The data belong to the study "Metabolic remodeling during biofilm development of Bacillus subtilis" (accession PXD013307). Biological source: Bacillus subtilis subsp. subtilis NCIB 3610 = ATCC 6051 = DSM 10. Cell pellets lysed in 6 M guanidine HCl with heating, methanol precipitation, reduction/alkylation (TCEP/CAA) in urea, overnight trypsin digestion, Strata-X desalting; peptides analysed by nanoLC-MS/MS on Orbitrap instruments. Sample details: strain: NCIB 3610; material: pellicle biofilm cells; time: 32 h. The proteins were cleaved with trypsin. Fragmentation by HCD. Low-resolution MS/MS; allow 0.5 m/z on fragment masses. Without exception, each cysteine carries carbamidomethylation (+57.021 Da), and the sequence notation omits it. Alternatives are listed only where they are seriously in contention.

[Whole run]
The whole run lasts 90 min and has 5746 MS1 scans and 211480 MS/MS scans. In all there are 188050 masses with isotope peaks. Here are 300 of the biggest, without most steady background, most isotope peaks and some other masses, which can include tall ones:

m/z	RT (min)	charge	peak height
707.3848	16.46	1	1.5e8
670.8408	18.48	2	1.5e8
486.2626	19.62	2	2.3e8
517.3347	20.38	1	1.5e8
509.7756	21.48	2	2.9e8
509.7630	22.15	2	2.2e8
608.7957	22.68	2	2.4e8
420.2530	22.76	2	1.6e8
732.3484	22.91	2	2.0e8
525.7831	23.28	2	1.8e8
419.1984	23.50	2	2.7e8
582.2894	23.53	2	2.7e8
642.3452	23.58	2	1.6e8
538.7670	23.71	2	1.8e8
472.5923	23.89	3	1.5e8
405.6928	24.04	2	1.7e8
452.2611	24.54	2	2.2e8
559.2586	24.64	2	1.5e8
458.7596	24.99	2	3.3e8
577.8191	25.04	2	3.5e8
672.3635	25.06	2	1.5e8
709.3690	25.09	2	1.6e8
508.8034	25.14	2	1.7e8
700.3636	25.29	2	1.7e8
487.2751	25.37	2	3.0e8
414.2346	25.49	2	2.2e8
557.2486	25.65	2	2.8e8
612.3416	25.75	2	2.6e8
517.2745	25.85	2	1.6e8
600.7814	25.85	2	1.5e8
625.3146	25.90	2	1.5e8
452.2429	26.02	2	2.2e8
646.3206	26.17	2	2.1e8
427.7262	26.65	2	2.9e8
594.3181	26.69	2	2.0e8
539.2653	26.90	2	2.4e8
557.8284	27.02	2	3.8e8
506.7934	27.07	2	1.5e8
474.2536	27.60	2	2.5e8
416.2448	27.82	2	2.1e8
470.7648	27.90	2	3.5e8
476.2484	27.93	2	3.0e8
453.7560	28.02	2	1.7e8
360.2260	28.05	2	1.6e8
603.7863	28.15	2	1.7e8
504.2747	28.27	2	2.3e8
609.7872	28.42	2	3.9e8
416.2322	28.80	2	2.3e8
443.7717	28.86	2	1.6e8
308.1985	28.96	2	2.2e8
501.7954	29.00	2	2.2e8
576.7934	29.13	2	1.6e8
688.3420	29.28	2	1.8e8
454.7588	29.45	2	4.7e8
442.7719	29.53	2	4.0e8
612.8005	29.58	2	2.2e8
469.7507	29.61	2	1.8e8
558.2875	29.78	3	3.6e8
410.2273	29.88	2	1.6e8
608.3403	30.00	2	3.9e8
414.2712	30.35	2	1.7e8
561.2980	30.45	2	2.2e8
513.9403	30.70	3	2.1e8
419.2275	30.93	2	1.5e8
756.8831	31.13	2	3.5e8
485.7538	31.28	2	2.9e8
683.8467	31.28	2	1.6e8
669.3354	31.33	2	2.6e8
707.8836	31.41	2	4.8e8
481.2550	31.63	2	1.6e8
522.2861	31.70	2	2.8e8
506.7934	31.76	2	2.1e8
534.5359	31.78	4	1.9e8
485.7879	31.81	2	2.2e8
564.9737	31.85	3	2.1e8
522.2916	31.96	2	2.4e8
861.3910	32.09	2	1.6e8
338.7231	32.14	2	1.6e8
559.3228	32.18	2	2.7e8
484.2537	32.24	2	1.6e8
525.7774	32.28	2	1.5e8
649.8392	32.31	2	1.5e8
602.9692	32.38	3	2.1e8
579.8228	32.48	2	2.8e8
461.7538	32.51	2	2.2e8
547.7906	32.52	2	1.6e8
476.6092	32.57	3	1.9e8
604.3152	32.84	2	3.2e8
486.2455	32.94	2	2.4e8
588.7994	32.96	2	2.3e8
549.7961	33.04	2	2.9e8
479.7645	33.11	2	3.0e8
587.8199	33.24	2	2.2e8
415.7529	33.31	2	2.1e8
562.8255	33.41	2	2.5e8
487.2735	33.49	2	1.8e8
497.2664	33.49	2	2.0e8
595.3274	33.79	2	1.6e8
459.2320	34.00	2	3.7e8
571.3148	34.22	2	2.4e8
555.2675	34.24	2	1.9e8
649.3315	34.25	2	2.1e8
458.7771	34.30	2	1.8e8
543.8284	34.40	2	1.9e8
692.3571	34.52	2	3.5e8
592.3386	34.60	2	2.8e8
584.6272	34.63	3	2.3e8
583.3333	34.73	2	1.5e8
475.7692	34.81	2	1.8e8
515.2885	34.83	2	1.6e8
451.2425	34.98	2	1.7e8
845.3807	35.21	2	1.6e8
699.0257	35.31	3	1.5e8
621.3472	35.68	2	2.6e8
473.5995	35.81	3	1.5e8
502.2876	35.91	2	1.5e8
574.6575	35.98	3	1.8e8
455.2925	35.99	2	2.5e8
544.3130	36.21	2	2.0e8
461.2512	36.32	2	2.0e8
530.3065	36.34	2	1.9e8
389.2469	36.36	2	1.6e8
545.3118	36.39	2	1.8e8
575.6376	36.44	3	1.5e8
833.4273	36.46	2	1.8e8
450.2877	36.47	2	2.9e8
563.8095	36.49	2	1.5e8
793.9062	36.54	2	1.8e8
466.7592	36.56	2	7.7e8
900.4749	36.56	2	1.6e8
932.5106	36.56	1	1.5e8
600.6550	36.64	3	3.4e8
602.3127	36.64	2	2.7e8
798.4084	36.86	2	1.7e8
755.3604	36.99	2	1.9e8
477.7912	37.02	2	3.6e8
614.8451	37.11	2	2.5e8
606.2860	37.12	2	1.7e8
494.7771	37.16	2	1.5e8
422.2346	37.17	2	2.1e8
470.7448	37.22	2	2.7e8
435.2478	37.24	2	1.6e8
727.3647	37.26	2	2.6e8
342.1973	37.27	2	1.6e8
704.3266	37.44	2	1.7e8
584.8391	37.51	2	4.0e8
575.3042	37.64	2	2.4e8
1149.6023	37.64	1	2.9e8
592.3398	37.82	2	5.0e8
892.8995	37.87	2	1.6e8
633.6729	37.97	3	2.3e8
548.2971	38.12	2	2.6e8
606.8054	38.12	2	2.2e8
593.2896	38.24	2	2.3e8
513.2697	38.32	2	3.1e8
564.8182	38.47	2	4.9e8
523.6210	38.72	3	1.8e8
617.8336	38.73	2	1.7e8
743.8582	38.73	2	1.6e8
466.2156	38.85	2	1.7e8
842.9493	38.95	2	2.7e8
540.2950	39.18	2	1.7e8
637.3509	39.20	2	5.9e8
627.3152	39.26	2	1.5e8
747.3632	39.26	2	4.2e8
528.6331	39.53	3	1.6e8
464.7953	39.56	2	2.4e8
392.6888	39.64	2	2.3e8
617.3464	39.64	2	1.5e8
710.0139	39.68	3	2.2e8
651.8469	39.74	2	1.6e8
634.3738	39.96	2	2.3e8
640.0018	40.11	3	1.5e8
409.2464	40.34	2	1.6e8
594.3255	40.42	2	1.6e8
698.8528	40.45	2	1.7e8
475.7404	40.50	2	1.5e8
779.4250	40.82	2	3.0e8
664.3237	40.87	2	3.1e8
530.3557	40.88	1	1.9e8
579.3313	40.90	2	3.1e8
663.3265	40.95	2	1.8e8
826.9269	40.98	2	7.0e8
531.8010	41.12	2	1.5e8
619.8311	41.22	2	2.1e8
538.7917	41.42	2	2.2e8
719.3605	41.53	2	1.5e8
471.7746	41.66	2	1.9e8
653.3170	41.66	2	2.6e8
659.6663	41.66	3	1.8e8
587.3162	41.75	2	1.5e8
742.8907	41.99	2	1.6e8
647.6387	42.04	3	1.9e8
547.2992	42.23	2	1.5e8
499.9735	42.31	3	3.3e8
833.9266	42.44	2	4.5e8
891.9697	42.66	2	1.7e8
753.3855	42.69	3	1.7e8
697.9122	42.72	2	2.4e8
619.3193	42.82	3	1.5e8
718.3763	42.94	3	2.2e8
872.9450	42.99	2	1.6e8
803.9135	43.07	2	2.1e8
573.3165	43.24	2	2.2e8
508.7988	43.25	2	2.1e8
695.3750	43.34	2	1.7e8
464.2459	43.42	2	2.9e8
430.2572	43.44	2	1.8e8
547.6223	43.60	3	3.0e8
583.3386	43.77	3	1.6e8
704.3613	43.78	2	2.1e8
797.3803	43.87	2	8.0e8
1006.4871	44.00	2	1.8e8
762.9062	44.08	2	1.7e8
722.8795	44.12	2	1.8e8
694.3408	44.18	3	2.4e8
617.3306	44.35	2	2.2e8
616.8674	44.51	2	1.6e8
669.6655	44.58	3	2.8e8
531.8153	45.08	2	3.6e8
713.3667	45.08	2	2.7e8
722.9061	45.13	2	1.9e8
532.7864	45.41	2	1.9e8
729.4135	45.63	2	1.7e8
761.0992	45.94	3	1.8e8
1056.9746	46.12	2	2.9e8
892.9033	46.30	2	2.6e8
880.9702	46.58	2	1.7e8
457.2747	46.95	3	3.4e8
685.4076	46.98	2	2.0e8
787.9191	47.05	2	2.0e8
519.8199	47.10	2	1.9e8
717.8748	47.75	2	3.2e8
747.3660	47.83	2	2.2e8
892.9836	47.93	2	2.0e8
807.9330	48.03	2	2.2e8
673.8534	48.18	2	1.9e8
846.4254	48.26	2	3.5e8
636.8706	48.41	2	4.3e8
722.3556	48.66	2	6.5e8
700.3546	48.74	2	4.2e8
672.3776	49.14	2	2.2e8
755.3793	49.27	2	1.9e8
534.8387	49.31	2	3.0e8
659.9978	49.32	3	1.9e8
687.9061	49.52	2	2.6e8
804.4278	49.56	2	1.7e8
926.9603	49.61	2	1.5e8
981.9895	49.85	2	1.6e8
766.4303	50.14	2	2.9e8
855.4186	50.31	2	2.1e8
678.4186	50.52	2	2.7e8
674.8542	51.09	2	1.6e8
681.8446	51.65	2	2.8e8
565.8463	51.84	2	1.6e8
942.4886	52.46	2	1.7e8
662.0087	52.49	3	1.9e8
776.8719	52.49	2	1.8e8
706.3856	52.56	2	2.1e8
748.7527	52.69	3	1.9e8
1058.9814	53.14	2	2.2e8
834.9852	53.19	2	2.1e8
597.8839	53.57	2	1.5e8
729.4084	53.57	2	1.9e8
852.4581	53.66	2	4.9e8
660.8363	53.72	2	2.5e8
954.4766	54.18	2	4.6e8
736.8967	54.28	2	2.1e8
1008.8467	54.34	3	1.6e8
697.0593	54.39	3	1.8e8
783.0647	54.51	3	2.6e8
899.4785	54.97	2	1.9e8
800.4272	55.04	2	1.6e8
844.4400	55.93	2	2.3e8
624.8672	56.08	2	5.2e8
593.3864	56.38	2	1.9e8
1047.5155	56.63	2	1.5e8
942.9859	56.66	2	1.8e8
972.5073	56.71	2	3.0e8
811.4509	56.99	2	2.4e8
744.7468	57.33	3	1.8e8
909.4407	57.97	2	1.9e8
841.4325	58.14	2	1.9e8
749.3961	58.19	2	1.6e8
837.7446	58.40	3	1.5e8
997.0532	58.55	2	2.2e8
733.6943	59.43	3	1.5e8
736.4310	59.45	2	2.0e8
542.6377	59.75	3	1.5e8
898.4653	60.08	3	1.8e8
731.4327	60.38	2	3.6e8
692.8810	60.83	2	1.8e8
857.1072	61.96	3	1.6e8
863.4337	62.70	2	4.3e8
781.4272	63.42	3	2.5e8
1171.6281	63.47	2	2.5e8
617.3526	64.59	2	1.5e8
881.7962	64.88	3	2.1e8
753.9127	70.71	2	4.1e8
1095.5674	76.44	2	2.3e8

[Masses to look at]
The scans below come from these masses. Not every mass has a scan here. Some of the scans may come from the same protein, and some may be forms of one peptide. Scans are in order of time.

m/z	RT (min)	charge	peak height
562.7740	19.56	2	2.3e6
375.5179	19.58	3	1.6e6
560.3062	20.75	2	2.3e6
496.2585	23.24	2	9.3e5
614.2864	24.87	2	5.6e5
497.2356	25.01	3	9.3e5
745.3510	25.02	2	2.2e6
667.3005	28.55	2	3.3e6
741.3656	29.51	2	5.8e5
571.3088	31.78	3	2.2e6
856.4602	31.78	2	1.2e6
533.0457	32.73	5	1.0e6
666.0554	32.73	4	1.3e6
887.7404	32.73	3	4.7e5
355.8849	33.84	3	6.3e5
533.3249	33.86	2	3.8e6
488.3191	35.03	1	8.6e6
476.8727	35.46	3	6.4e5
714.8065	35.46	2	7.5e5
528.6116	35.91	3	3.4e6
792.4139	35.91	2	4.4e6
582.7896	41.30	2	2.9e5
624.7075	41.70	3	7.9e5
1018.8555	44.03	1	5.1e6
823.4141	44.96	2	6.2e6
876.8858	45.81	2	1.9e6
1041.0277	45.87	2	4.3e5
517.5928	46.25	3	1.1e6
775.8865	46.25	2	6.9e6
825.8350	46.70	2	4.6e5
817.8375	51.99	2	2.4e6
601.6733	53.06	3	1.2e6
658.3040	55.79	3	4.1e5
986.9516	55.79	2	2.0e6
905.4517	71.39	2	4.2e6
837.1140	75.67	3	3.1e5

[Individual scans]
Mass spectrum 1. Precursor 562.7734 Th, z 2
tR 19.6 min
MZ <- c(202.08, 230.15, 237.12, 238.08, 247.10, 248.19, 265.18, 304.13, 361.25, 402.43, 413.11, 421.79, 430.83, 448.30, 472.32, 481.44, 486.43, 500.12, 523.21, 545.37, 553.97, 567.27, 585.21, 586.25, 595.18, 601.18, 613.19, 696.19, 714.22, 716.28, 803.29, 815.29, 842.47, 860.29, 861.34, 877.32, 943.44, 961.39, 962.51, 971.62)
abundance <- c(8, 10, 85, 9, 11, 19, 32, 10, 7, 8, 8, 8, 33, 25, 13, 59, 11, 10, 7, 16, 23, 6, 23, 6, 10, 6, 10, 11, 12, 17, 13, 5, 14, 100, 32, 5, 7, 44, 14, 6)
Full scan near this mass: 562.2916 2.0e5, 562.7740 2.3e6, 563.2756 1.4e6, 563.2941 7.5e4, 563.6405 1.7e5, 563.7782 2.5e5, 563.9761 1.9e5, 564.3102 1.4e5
Assigned peaks:
860.29	y8
237.12	a2
481.44	y9++
961.39	y9
430.83	y8++
265.18	b2
861.34	y8 isotope
448.30	y4
553.97	parent-H2O++
585.21	y5
248.19	y2
716.28	y6
962.51	y9 isotope
803.29	y7
472.32	y9-H2O++
247.10	b2-H2O
304.13	b3-H2O
230.15	y2-H2O
421.79	y8-H2O++
402.43	y7++
943.44	y9-H2O
361.25	y3
586.25	y5 isotope
567.27	y5-H2O
877.32	b8
Assignment: YTGSMHSLTK (confidence 99%)

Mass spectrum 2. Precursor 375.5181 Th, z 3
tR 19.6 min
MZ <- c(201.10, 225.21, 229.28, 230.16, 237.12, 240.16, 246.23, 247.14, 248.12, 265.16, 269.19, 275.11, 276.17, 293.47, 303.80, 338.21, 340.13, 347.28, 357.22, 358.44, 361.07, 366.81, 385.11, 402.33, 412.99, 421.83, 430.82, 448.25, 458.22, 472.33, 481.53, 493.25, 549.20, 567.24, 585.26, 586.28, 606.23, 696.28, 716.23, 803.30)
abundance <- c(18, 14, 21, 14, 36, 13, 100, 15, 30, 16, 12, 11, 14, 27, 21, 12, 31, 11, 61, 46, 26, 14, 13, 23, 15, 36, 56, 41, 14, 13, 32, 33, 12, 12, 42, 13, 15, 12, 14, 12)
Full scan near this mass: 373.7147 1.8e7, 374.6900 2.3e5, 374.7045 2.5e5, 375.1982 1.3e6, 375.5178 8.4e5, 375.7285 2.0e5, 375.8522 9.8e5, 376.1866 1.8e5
The same neutral mass as scan 1, at another charge and at about the same time. The peaks in common include that scan's y3, y4, y5, y6, y7, y7++, y8++ and y9++.
Assigned peaks:
430.82	y8++
585.26	y5
448.25	y4
237.12	a2
481.53	y9++
248.12	y2
293.47	y5++
361.07	y3
402.33	y7++
265.16	b2
716.23	y6
586.28	y5 isotope
803.30	y7
Assignment: YTGSMHSLTK (confidence 99%)

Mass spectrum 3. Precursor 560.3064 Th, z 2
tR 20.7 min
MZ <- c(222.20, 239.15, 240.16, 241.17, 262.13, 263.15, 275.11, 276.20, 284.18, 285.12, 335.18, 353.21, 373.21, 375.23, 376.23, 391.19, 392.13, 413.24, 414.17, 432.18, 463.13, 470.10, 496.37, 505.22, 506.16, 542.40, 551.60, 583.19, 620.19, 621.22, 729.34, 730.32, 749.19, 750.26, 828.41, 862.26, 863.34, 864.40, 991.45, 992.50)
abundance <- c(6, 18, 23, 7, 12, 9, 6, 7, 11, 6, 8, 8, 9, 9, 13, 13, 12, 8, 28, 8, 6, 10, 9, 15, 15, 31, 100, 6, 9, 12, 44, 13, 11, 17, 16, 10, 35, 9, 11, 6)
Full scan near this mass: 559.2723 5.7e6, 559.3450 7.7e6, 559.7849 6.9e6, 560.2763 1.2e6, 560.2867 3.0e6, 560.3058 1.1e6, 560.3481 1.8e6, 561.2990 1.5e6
Assigned peaks:
551.60	parent-H2O++
729.34	y6
828.41	y7
391.19	b3
730.32	y6 isotope
991.45	y8
470.10	b4-H2O
496.37	y8++
373.21	b3-H2O
992.50	y8 isotope
275.11	b2-NH3
Assignment: KYVPEDQIK (confidence 90%)

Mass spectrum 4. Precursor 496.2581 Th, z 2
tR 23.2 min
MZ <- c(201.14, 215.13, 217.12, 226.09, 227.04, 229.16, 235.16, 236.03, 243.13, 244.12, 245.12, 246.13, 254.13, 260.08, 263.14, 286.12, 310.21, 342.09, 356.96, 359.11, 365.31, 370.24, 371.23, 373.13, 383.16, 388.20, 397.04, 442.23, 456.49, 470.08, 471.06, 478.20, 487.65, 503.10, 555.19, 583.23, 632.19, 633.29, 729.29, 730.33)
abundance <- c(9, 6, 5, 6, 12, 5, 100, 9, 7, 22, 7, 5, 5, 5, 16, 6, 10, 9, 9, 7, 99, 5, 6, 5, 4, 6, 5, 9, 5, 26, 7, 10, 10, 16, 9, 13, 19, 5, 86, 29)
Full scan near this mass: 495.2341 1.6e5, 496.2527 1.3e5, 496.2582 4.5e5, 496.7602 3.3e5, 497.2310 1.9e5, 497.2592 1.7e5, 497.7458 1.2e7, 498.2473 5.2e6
Assigned peaks:
235.16	a2
365.31	y6++
729.29	y6
730.33	y6 isotope
632.19	y5
503.10	y4
263.14	b2
342.09	b3-H2O
388.20	y3
371.23	y3-NH3
260.08	y2
370.24	y3-H2O
633.29	y5 isotope
Assignment: YVPEDQIK (confidence 90%)

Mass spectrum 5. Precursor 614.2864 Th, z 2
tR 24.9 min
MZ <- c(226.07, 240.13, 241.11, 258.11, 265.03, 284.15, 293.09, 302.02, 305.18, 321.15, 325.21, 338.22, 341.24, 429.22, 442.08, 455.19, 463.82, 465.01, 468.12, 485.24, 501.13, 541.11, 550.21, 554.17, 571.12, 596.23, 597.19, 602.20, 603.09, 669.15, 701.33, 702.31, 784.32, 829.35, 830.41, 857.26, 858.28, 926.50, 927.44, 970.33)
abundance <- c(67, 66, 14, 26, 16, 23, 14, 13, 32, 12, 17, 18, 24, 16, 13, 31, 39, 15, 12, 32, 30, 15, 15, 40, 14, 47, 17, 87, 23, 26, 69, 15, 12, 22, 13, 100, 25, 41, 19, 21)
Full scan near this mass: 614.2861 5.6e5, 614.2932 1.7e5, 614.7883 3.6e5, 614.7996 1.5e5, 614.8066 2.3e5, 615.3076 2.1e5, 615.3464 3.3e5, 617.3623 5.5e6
Assigned peaks:
602.20	y4
701.33	y5
926.50	y7
463.82	y7++
501.13	y3
284.15	b3-H2O
603.09	y4 isotope
829.35	y6
927.44	y7 isotope
338.22	y2
702.31	y5 isotope
302.02	b3
830.41	y6 isotope
321.15	y2-NH3
Assignment: EGDPQVTYYR (confidence 99%)

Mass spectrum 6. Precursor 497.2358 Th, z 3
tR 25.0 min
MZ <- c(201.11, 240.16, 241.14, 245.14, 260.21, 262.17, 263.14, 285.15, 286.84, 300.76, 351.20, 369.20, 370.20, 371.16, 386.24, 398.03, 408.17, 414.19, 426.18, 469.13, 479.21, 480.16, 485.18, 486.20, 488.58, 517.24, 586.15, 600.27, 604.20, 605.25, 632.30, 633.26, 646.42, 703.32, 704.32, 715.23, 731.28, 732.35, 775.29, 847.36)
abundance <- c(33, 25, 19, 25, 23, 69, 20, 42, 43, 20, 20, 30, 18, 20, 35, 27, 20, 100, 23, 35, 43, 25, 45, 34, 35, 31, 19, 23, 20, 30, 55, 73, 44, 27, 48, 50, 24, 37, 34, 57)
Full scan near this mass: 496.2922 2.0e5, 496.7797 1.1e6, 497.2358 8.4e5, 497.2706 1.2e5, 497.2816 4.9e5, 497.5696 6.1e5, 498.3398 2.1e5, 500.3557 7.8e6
Assigned peaks:
414.19	b3
715.23	b5
646.42	y5
285.15	b2
386.24	a3
775.29	y6
517.24	y4
600.27	b4
260.21	y2
300.76	b4++
371.16	y3-NH3
Assignment: RQEWDEEEQLK (confidence 99%)

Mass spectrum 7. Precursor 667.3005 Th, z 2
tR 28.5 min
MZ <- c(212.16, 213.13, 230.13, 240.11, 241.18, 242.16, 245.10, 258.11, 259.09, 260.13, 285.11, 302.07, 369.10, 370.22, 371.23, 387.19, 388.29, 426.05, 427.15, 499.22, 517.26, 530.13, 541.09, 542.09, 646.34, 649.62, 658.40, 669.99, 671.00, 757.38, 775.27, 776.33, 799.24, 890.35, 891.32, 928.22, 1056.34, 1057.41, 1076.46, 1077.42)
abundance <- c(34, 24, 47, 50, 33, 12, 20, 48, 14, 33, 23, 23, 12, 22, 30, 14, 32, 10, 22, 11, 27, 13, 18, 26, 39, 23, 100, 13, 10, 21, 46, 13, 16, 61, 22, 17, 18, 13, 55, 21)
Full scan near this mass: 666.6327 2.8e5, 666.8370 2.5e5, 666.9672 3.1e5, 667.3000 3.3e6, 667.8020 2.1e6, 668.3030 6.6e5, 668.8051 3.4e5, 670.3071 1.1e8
Relative to scan 6, this peptide measures about 156.10 Da lighter. The peaks in common include that scan's y2, y4, y5 and y6. Shifted by that mass: scan 6's b3 to 258.11 (b2 here).
Assigned peaks:
658.40	parent-H2O++
890.35	y7
1076.46	y8
240.11	b2-H2O
258.11	b2
230.13	a2
775.27	y6
646.34	y5
260.13	y2
388.29	y3 or y6++
371.23	y3-NH3
517.26	y4
542.09	b4-NH3
427.15	b3-NH3
891.32	y7 isotope
370.22	y3-H2O
1077.42	y8 isotope
757.38	y6-H2O
541.09	b4-H2O
1056.34	b8-H2O
928.22	b7-H2O
799.24	b6-H2O
776.33	y6 isotope
1057.41	b8-H2O isotope
499.22	y4-H2O
426.05	b3-H2O
Assignment: QEWDEEEQLK (confidence 99%)

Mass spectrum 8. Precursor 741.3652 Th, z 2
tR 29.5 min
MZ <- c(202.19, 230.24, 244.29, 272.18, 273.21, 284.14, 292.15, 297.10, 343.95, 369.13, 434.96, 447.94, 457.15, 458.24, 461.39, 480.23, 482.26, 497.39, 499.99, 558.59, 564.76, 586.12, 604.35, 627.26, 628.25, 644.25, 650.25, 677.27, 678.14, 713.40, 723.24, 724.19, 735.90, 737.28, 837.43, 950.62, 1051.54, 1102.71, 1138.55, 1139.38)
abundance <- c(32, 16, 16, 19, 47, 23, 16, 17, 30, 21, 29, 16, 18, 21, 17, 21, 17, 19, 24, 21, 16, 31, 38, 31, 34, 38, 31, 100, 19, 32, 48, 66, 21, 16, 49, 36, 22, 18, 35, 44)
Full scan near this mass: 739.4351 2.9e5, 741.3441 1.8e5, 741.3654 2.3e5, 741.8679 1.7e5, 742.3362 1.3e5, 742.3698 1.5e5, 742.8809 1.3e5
Assigned peaks:
837.43	y7
273.21	b3
950.62	y8
1138.55	y10
202.19	b2
627.26	b7-H2O
343.95	b4
1051.54	y9
272.18	y2
Assignment: NSAASTLTTAEYPR (confidence 99%)

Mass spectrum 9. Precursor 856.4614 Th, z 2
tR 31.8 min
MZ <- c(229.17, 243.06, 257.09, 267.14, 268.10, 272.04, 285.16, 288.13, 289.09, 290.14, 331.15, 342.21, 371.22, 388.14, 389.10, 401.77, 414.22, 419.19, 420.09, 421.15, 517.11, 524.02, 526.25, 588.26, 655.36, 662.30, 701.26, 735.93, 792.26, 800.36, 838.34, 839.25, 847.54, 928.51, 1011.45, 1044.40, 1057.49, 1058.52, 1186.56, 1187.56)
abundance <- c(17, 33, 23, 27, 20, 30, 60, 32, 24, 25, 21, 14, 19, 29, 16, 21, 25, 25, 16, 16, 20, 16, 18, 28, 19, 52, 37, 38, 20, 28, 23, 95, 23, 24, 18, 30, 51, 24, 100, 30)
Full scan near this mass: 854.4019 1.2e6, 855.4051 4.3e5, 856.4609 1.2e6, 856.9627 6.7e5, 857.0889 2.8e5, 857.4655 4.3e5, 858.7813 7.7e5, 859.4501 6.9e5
Assigned peaks:
1186.56	y11
662.30	y12++
1057.49	y10
735.93	y13++
701.26	y7
1187.56	y11 isotope
388.14	y4
800.36	y8
588.26	y6
928.51	y9
1058.52	y10 isotope
847.54	parent-H2O++
517.11	y5
792.26	y14++
655.36	b5
371.22	b3-H2O
1011.45	b8
526.25	b4
342.21	y7-H2O++
Assignment: KIFHEEQVLAEAAAR (confidence 99%)

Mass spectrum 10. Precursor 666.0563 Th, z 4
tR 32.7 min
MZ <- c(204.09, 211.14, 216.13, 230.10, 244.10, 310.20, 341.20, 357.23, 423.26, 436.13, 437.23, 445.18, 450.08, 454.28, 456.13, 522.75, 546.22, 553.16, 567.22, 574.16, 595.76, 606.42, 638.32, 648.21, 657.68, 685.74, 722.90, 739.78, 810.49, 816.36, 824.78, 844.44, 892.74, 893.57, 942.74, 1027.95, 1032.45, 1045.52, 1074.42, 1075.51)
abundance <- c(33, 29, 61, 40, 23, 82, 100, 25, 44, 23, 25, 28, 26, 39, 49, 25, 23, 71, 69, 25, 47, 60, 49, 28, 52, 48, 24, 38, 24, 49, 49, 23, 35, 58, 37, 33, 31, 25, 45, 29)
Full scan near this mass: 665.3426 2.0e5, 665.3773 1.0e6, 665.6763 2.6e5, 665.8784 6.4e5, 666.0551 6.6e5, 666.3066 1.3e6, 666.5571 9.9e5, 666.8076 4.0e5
Assigned peaks:
341.20	y3
216.13	b2
606.42	y10++
657.68	b12++
456.13	y4
824.78	y14++
595.76	y15+++
1074.42	y9
739.78	y19+++
942.74	y16++
892.74	y15++
204.09	y2
1027.95	y18++
1075.51	y9 isotope
648.21	b6-NH3 or b12-H2O++
445.18	b4
Assignment: SQDNYGLVHADLHHGNFNWDHGK (confidence 99%)

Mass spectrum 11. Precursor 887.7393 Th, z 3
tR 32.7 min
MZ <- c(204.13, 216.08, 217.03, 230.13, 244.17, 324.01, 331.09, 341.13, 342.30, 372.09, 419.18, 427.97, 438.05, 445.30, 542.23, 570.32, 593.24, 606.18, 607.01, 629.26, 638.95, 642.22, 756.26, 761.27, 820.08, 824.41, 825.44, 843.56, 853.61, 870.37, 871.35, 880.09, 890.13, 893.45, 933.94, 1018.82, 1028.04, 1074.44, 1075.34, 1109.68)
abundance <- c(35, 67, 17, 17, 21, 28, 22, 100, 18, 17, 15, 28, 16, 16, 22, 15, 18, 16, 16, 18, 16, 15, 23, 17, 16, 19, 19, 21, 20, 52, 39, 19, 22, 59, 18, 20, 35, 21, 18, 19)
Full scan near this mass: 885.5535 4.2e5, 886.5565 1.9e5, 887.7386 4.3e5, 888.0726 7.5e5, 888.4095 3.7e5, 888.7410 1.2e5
The same neutral mass as scan 10, in a different charge state and at about the same time. Recurring here: scan 10's b2, y2, y3, y9, y10++ and y14++.
Assigned peaks:
341.13	y3
216.08	b2
204.13	y2
756.26	y6
331.09	b3
1074.44	y9
824.41	y14++
880.09	b16++
761.27	b7-NH3
606.18	y10++
820.08	b21+++
642.22	y5
Assignment: SQDNYGLVHADLHHGNFNWDHGK (confidence 99%)

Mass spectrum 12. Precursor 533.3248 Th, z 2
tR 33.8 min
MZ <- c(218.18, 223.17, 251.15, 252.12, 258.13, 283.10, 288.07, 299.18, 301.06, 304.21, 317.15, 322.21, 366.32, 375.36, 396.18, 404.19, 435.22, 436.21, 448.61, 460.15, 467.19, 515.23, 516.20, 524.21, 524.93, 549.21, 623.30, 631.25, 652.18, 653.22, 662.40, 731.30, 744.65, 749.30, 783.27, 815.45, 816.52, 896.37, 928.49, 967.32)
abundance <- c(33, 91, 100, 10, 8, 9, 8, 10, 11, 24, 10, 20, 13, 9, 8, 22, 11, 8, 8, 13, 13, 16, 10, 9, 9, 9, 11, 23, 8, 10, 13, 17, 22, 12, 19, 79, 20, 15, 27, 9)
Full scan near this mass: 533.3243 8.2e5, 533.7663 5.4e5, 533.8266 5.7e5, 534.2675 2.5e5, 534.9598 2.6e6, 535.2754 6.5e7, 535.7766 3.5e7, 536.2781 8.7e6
Assigned peaks:
251.15	b2
223.17	a2
815.45	y9
218.18	y2
928.49	y10
304.21	b3-H2O
631.25	y7
404.19	y4
816.52	y9 isotope
322.21	b3
731.30	b8-H2O
662.40	b7
749.30	b8
435.22	b4
299.18	y3-H2O
317.15	y3
549.21	b6
375.36	b8++
524.21	parent-H2O++
288.07	y6++
Assignment: HLAIGGISVAK (confidence 99%)

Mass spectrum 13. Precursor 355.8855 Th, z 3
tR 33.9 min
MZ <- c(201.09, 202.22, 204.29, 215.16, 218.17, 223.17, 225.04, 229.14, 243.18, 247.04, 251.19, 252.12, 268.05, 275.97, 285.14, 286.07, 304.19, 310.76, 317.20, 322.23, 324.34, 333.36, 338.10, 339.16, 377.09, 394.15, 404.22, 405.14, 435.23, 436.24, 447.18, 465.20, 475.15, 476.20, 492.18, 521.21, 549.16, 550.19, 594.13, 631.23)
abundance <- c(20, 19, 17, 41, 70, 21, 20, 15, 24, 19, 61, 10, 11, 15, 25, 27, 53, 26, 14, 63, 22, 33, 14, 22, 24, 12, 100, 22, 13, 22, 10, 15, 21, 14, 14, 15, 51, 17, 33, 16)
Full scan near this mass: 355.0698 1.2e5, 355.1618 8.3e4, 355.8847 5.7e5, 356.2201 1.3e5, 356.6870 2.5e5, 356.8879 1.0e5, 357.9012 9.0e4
Same neutral mass as scan 12, at another charge and at about the same time. Shared peaks include that scan's b2, b3, b4, y2, y3 and y4.
Assigned peaks:
404.22	y4
218.17	y2
322.23	b3
251.19	b2
304.19	b3-H2O
405.14	y4 isotope
223.17	a2
201.09	y2-NH3
317.20	y3
435.23	b4
Assignment: HLAIGGISVAK (confidence 99%)

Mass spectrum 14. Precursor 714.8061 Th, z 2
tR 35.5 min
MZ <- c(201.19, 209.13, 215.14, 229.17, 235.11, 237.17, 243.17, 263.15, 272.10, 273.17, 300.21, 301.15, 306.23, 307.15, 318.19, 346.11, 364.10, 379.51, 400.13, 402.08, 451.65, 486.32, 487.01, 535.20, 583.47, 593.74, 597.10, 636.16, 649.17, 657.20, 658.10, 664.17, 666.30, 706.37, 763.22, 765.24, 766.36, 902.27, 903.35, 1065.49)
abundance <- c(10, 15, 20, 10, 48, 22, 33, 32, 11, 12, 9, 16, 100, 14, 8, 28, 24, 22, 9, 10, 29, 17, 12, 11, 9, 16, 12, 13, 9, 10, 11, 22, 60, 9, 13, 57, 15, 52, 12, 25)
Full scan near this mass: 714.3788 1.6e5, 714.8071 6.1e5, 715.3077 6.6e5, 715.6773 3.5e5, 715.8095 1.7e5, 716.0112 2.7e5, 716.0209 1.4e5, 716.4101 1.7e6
Assigned peaks:
306.23	y2
666.30	y5
765.24	y6
902.27	y7
235.11	a2
263.15	b2
451.65	y7++
346.11	b3-H2O
1065.49	y8
364.10	b3
664.17	b5
766.36	y6 isotope
763.22	b6
903.35	y7 isotope
535.20	y4
657.20	y10++
649.17	y5-NH3
Assignment: DFTYHVMNDMR (confidence 99%)

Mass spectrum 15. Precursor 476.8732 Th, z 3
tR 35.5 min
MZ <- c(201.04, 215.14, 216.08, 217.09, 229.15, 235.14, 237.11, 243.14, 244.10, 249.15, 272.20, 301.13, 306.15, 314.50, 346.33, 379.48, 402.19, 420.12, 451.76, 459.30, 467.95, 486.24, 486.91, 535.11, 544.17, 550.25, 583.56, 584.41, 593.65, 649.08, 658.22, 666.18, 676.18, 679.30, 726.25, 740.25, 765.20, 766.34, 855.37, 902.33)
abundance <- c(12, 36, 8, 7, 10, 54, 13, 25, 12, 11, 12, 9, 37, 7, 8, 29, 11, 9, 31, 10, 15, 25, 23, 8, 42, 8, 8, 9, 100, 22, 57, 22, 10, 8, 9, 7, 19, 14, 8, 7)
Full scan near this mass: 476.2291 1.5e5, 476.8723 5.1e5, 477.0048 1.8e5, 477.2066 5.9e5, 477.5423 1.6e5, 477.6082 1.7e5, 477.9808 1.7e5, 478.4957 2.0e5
Same neutral mass as scan 14, at another charge and at about the same time. Recurring here: scan 14's y2, y4, y5, y6, y7 and y7++.
Assigned peaks:
235.14	a2
306.15	y2
451.76	y7++
666.18	y5
765.20	y6
535.11	y4
583.56	y9++
902.33	y7
Assignment: DFTYHVMNDMR (confidence 99%)

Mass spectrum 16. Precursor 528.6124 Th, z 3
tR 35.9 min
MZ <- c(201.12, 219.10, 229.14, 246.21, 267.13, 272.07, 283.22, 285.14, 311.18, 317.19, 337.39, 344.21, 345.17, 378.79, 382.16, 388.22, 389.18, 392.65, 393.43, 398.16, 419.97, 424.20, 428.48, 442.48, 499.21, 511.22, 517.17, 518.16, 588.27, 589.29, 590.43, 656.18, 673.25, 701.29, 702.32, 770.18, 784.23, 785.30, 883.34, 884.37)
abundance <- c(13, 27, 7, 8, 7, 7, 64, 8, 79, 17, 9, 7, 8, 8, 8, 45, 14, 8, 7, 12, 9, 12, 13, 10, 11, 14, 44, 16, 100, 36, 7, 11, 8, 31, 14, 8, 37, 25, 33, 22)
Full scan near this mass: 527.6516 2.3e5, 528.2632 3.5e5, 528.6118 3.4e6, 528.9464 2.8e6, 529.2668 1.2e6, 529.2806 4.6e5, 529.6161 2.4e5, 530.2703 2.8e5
Compared with scan 9, this peptide measures about 128.09 Da lighter. Recurring here: scan 9's y4, y5, y6 and y7. Moved by the same mass: that scan's b4 to 398.16 (b3 here), b8 to 883.34 (b7 here).
Assigned peaks:
588.27	y6
388.22	y4
517.17	y5
784.23	b6
589.29	y6 isotope
883.34	b7
701.29	y7
884.37	b7 isotope
317.19	y3
518.16	y5 isotope
702.32	y7 isotope
389.18	y4 isotope
398.16	b3
656.18	b5
246.21	y2
392.65	b6++
229.14	y2-NH3
Assignment: IFHEEQVLAEAAAR (confidence 99%)

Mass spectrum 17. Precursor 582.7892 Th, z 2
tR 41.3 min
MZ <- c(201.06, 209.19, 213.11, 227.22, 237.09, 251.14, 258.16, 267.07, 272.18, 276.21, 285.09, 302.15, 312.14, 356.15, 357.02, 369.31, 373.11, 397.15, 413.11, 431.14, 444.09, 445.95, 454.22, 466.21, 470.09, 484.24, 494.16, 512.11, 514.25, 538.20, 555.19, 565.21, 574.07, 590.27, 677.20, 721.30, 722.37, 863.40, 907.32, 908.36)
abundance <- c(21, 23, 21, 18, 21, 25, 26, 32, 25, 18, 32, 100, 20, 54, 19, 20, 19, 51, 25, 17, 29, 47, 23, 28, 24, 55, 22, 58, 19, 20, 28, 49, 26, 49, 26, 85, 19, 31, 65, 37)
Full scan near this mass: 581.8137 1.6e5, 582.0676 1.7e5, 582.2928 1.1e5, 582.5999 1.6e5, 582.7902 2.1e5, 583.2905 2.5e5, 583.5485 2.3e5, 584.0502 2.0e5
Assigned peaks:
721.30	y6
907.32	y7
590.27	y5
908.36	y7 isotope
444.09	b4
574.07	parent-H2O++
258.16	b3
454.22	y7++
722.37	y6 isotope
276.21	y2
Assignment: SGLWMSNLEK (confidence 90%)

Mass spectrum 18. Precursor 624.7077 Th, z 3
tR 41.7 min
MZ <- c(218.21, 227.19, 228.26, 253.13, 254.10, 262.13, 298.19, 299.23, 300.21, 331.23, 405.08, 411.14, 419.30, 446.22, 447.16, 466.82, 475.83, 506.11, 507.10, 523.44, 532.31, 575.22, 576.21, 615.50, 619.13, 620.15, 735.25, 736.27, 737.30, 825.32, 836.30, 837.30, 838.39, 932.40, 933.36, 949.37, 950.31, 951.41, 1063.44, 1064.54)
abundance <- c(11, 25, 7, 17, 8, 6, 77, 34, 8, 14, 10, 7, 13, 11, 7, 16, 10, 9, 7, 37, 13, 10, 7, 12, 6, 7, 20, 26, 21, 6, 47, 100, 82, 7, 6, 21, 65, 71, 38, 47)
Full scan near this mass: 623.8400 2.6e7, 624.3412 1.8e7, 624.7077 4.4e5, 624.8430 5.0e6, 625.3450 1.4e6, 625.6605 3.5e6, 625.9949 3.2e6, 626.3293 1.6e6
Assigned peaks:
615.50	y6
218.21	b4++
825.32	y8
Assignment: HLAIGGISVAKPLPSLNGK (confidence 60%); or other (confidence 40%)

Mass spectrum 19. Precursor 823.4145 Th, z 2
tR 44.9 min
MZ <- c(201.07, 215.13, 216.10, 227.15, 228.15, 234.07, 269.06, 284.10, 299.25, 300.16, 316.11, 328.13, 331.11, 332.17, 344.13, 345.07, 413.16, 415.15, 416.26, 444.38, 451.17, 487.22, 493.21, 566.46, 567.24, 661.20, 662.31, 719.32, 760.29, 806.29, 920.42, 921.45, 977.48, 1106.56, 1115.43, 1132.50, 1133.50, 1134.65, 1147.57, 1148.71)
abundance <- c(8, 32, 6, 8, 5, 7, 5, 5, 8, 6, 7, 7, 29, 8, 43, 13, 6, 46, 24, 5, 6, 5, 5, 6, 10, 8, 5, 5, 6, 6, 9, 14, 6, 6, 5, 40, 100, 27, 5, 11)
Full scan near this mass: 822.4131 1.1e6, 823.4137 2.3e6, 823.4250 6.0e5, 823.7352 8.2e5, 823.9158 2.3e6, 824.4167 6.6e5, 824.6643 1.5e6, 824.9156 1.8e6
Assigned peaks:
415.15	b4
344.13	b3
1132.50	y11
215.13	b2
567.24	y11++
920.42	y9
316.11	a3
1115.43	y11-NH3
Assignment: DVEAVPDGNGGSFLLR (confidence 90%)

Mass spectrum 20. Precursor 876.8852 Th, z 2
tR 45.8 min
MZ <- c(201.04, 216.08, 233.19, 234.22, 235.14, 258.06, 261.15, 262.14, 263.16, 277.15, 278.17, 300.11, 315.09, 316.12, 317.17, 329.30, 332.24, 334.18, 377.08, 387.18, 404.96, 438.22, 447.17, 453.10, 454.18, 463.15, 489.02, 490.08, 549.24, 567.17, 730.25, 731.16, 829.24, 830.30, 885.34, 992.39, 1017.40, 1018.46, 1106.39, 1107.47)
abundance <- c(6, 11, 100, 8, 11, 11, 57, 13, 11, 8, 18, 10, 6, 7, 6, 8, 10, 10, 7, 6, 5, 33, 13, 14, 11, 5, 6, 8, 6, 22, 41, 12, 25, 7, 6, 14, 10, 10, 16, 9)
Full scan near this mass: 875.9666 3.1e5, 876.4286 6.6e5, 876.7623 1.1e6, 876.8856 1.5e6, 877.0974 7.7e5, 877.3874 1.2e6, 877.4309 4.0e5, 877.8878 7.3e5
Assigned peaks:
233.19	a2
261.15	b2
730.25	y5
438.22	y3
829.24	y6
567.17	y4
278.17	y2
1106.39	y8
992.39	y7
447.17	b4
731.16	y5 isotope
332.24	b3
1107.47	y8 isotope
830.30	y6 isotope
549.24	y4-H2O
315.09	b3-NH3
Assignment: FLADAENYVYECMK (confidence 99%)

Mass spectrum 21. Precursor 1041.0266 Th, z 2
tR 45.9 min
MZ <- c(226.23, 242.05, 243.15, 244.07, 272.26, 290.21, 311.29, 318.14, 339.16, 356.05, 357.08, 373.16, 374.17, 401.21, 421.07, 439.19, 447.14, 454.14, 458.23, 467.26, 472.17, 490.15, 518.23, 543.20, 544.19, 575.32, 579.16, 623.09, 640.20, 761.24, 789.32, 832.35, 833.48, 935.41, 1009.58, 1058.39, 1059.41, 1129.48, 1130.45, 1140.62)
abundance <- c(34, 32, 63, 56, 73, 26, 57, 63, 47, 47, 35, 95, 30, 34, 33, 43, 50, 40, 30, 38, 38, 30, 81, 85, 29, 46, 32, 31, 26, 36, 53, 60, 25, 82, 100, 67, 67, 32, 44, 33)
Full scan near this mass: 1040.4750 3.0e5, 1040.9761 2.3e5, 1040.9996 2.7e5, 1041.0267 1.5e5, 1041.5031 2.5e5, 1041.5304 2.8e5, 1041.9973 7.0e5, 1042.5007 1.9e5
Assigned peaks:
373.16	y3
543.20	y5
1058.39	y10
243.15	b3
789.32	y7
356.05	b4
1129.48	y11
374.17	y3 isotope
544.19	y5 isotope
640.20	y6-H2O
Assignment: GNAIGALQVQAPGDMDGLPTR (confidence 90%)

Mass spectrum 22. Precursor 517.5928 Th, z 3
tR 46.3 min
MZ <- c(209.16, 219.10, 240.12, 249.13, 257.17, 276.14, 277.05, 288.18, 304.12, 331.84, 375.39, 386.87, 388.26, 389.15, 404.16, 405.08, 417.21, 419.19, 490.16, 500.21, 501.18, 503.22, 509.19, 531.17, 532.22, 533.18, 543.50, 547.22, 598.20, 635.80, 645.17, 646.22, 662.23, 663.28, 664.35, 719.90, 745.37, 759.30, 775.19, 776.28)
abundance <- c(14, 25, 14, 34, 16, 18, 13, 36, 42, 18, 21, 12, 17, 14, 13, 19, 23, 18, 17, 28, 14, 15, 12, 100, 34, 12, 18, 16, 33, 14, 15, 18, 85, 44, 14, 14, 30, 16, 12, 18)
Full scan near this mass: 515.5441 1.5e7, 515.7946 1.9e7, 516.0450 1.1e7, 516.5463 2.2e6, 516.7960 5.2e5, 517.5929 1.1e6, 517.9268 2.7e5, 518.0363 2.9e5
Assigned peaks:
531.17	y4
662.23	y5
663.28	y5 isotope
288.18	y2
532.22	y4 isotope
219.10	a2
417.21	y3
331.84	y5++
776.28	b7
388.26	y6++
503.22	b4
209.16	y3++
Assignment: VFQQADSLMNELR (confidence 99%)

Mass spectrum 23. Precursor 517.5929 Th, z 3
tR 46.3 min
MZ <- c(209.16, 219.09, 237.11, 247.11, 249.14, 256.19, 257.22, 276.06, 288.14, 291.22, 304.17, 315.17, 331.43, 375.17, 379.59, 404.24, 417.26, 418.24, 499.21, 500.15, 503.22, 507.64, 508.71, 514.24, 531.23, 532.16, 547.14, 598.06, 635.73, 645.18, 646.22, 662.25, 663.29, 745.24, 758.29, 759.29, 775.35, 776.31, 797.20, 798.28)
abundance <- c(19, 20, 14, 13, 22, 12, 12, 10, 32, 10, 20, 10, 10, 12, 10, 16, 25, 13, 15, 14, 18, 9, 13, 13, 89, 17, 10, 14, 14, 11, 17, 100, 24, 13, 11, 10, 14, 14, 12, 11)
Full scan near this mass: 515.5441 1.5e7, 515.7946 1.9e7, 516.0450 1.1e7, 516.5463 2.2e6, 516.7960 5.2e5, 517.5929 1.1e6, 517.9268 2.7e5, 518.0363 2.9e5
Same precursor as scan 22 and at about the same time. Recurring here: scan 22's b4, y2, y3, y3++, y4 and y5.
Assigned peaks:
662.25	y5
531.23	y4
288.14	y2
417.26	y3
663.29	y5 isotope
219.09	a2
209.16	y3++
503.22	b4
532.16	y4 isotope
775.35	y6
247.11	b2
514.24	y4-NH3
375.17	b3
758.29	b7-H2O or y6-NH3
Assignment: VFQQADSLMNELR (confidence 99%)

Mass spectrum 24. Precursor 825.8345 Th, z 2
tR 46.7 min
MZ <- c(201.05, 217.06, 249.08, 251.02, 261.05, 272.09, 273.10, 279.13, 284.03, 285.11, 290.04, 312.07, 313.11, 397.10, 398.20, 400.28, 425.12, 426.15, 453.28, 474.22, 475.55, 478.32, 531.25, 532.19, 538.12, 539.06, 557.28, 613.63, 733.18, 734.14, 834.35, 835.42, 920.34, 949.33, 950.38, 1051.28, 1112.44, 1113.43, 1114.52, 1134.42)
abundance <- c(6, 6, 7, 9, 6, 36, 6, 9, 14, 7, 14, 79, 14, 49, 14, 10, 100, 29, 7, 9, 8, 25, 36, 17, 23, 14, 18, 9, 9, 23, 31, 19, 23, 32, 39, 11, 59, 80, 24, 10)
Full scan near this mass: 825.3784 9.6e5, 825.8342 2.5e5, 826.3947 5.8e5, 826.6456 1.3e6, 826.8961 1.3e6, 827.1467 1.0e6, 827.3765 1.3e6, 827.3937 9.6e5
Assigned peaks:
425.12	a4
272.09	b3-H2O
734.14	y5
920.34	y7
290.04	b3
1051.28	y8
474.22	y3
453.28	b4
Assignment: SSDYM(+15.99)MGEMEWLR (confidence 50%); or SSDYMM(+15.99)GEMEWLR (confidence 40%)
Positional isomers that this scan does not fully resolve.

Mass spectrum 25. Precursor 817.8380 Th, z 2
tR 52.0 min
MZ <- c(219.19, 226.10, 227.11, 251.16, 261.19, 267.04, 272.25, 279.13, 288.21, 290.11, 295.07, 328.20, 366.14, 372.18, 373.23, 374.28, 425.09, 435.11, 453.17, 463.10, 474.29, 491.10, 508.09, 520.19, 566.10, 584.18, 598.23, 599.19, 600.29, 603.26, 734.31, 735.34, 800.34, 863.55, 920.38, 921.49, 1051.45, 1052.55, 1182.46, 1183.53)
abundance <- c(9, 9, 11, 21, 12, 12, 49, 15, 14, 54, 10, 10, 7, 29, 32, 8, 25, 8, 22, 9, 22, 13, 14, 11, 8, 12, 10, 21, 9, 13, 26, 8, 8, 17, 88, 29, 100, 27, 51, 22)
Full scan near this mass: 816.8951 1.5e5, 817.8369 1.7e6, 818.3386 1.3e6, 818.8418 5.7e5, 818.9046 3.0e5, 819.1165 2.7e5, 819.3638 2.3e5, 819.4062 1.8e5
Assigned peaks:
1051.45	y8
920.38	y7
290.11	b3
1182.46	y9
921.49	y7 isotope
1052.55	y8 isotope
734.31	y5
425.09	a4
453.17	b4
1183.53	y9 isotope
474.29	y3
288.21	y2
603.26	y4
584.18	b5
735.34	y5 isotope
566.10	b5-H2O
435.11	b4-H2O
Assignment: SSDYMMGEMEWLR (confidence 99%)

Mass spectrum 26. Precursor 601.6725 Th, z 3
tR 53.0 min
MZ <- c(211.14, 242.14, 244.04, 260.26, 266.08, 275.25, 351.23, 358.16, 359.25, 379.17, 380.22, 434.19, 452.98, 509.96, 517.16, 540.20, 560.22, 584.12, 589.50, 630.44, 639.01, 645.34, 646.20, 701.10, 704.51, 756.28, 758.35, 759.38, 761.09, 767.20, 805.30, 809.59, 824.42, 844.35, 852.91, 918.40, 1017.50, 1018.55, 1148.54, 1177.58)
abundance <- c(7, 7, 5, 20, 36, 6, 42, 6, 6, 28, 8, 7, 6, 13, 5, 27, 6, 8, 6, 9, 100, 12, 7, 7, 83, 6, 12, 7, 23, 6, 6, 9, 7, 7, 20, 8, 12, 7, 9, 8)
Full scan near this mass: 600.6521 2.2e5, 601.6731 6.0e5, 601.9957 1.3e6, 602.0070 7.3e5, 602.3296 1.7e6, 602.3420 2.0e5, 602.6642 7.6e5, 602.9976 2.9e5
Assigned peaks:
852.91	y15++
509.96	y8++
758.35	y6
645.34	y5
824.42	y14++
759.38	y6 isotope
358.16	a4
275.25	y2
560.22	y9++
517.16	y4
Assignment: VGNDQLGTFILQELKK (confidence 90%)

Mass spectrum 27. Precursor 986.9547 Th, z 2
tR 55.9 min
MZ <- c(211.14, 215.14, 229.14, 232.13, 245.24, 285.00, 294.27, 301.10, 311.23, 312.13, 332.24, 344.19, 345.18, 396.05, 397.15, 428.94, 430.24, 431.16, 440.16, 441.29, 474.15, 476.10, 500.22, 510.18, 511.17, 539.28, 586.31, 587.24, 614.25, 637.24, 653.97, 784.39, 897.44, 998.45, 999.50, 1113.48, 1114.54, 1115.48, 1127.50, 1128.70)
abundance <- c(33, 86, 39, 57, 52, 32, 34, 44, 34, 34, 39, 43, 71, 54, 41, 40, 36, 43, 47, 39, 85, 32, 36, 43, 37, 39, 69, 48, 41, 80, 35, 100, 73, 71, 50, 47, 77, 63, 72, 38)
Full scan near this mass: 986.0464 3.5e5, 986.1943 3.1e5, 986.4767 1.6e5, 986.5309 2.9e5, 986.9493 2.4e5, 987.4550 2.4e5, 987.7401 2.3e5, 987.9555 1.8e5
Assigned peaks:
784.39	y6
215.14	b2
474.15	y4
637.24	y5
897.44	y7
1127.50	y9
345.18	y3
998.45	y8
232.13	y2
999.50	y8 isotope
344.19	b3
431.16	b4
1128.70	y9 isotope
Assignment: VDESDWNETLFYELGR (confidence 99%)

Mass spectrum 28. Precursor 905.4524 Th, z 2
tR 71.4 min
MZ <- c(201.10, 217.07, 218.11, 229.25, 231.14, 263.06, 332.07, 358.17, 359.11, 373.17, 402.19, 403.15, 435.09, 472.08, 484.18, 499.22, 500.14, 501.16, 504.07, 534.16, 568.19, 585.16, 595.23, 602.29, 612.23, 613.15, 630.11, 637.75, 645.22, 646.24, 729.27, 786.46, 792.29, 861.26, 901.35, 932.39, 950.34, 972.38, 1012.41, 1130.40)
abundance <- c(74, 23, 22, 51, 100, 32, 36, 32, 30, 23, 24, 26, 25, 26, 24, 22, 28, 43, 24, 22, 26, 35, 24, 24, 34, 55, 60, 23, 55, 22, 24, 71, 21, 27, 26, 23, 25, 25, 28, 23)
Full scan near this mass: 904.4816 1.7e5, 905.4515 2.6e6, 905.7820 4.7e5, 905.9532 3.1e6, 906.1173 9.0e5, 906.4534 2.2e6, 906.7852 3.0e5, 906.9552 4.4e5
Assigned peaks:
231.14	y2
201.10	a2
630.11	b6
613.15	b6-NH3
229.25	b2
501.16	a5
612.23	b6-H2O
358.17	b3
1012.41	b10
472.08	b4
602.29	a6
Assignment: DIENGTPITAFDFSALV (confidence 90%)

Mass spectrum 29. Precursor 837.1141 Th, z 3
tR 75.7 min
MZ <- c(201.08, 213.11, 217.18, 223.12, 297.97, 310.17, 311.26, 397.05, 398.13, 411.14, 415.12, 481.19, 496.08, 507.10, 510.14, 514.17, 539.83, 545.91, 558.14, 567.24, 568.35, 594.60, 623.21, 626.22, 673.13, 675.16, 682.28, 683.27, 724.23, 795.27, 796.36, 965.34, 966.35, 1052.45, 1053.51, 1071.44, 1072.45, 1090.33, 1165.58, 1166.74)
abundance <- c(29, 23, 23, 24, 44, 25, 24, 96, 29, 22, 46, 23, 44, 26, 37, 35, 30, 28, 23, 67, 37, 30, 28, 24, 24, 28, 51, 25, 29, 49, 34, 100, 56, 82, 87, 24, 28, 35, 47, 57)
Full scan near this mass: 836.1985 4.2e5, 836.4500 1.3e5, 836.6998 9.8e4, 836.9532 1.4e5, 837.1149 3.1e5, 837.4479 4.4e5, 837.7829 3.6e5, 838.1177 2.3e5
Assigned peaks:
965.34	y9
397.05	y3
1052.45	y10
567.24	y5
966.35	y9 isotope
682.28	y6
795.27	y7
1165.58	y11
415.12	b4
510.14	y4
514.17	b5
594.60	b13++
398.13	y3 isotope
623.21	b14++
683.27	y6 isotope
310.17	y2
1071.44	b12-H2O
673.13	b15++
Assignment: VVDTVGAGDGFAVGVISGILDGLSYK (confidence 90%)

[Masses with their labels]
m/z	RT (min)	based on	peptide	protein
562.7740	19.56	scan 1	YTGSMHSLTK	amiN
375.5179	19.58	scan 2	YTGSMHSLTK	amiN
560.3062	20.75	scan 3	KYVPEDQIK	amiN
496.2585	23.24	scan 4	YVPEDQIK	amiN
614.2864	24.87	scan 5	EGDPQVTYYR	kdgK
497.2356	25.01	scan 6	RQEWDEEEQLK	amiN
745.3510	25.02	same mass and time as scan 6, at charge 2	RQEWDEEEQLK	amiN
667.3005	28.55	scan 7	QEWDEEEQLK	amiN
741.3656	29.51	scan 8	NSAASTLTTAEYPR	kdgK
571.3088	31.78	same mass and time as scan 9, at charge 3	KIFHEEQVLAEAAAR	amiN
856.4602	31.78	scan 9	KIFHEEQVLAEAAAR	amiN
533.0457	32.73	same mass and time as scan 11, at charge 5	SQDNYGLVHADLHHGNFNWDHGK	amiN
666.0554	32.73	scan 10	SQDNYGLVHADLHHGNFNWDHGK	amiN
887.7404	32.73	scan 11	SQDNYGLVHADLHHGNFNWDHGK	amiN
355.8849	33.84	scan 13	HLAIGGISVAK	amiN
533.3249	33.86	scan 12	HLAIGGISVAK	amiN
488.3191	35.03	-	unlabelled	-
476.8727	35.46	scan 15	DFTYHVMNDMR	kdgK
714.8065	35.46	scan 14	DFTYHVMNDMR	kdgK
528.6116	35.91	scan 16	IFHEEQVLAEAAAR	amiN
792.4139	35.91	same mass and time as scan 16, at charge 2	IFHEEQVLAEAAAR	amiN
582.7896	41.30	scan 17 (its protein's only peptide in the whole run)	SGLWMSNLEK	yoaO (rests on one peptide)
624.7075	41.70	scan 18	HLAIGGISVAKPLPSLNGK (uncertain)	amiN, if the peptide is right
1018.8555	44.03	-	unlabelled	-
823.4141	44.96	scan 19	DVEAVPDGNGGSFLLR	amiN
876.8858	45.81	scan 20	FLADAENYVYECMK	amiN
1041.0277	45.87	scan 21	GNAIGALQVQAPGDMDGLPTR	kdgK
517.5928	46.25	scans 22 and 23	VFQQADSLMNELR	amiN
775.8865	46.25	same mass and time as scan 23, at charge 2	VFQQADSLMNELR	amiN
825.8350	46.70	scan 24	SSDYM(+15.99)MGEMEWLR (site uncertain)	amiN
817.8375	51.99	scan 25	SSDYMMGEMEWLR	amiN
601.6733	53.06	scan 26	VGNDQLGTFILQELKK	kdgK
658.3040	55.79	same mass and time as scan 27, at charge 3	VDESDWNETLFYELGR	amiN
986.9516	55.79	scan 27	VDESDWNETLFYELGR	amiN
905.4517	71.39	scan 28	DIENGTPITAFDFSALV	amiN
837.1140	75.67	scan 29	VVDTVGAGDGFAVGVISGILDGLSYK	kdgK

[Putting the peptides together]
- Scans 1, 2, 3, 4, 6, 7, 9, 10, 11, 12, 13, 16, 19, 20, 22, 23, 24, 25, 27 and 28: 15 peptides of Amicoumacin kinase (amiN, O34640). These scans cover residues 10-24, 34-47, 63-86, 95-110, 120-145, 156-166, 169-190, 195-217 and 320-336 of its 336 residues. Scan 18 may belong here too.
- Scans 5, 8, 14, 15, 21, 26 and 29: 6 peptides of 2-dehydro-3-deoxygluconokinase (kdgK, P50845). These scans cover residues 57-72, 99-108, 110-123, 147-157, 253-278 and 284-304 of its 324 residues.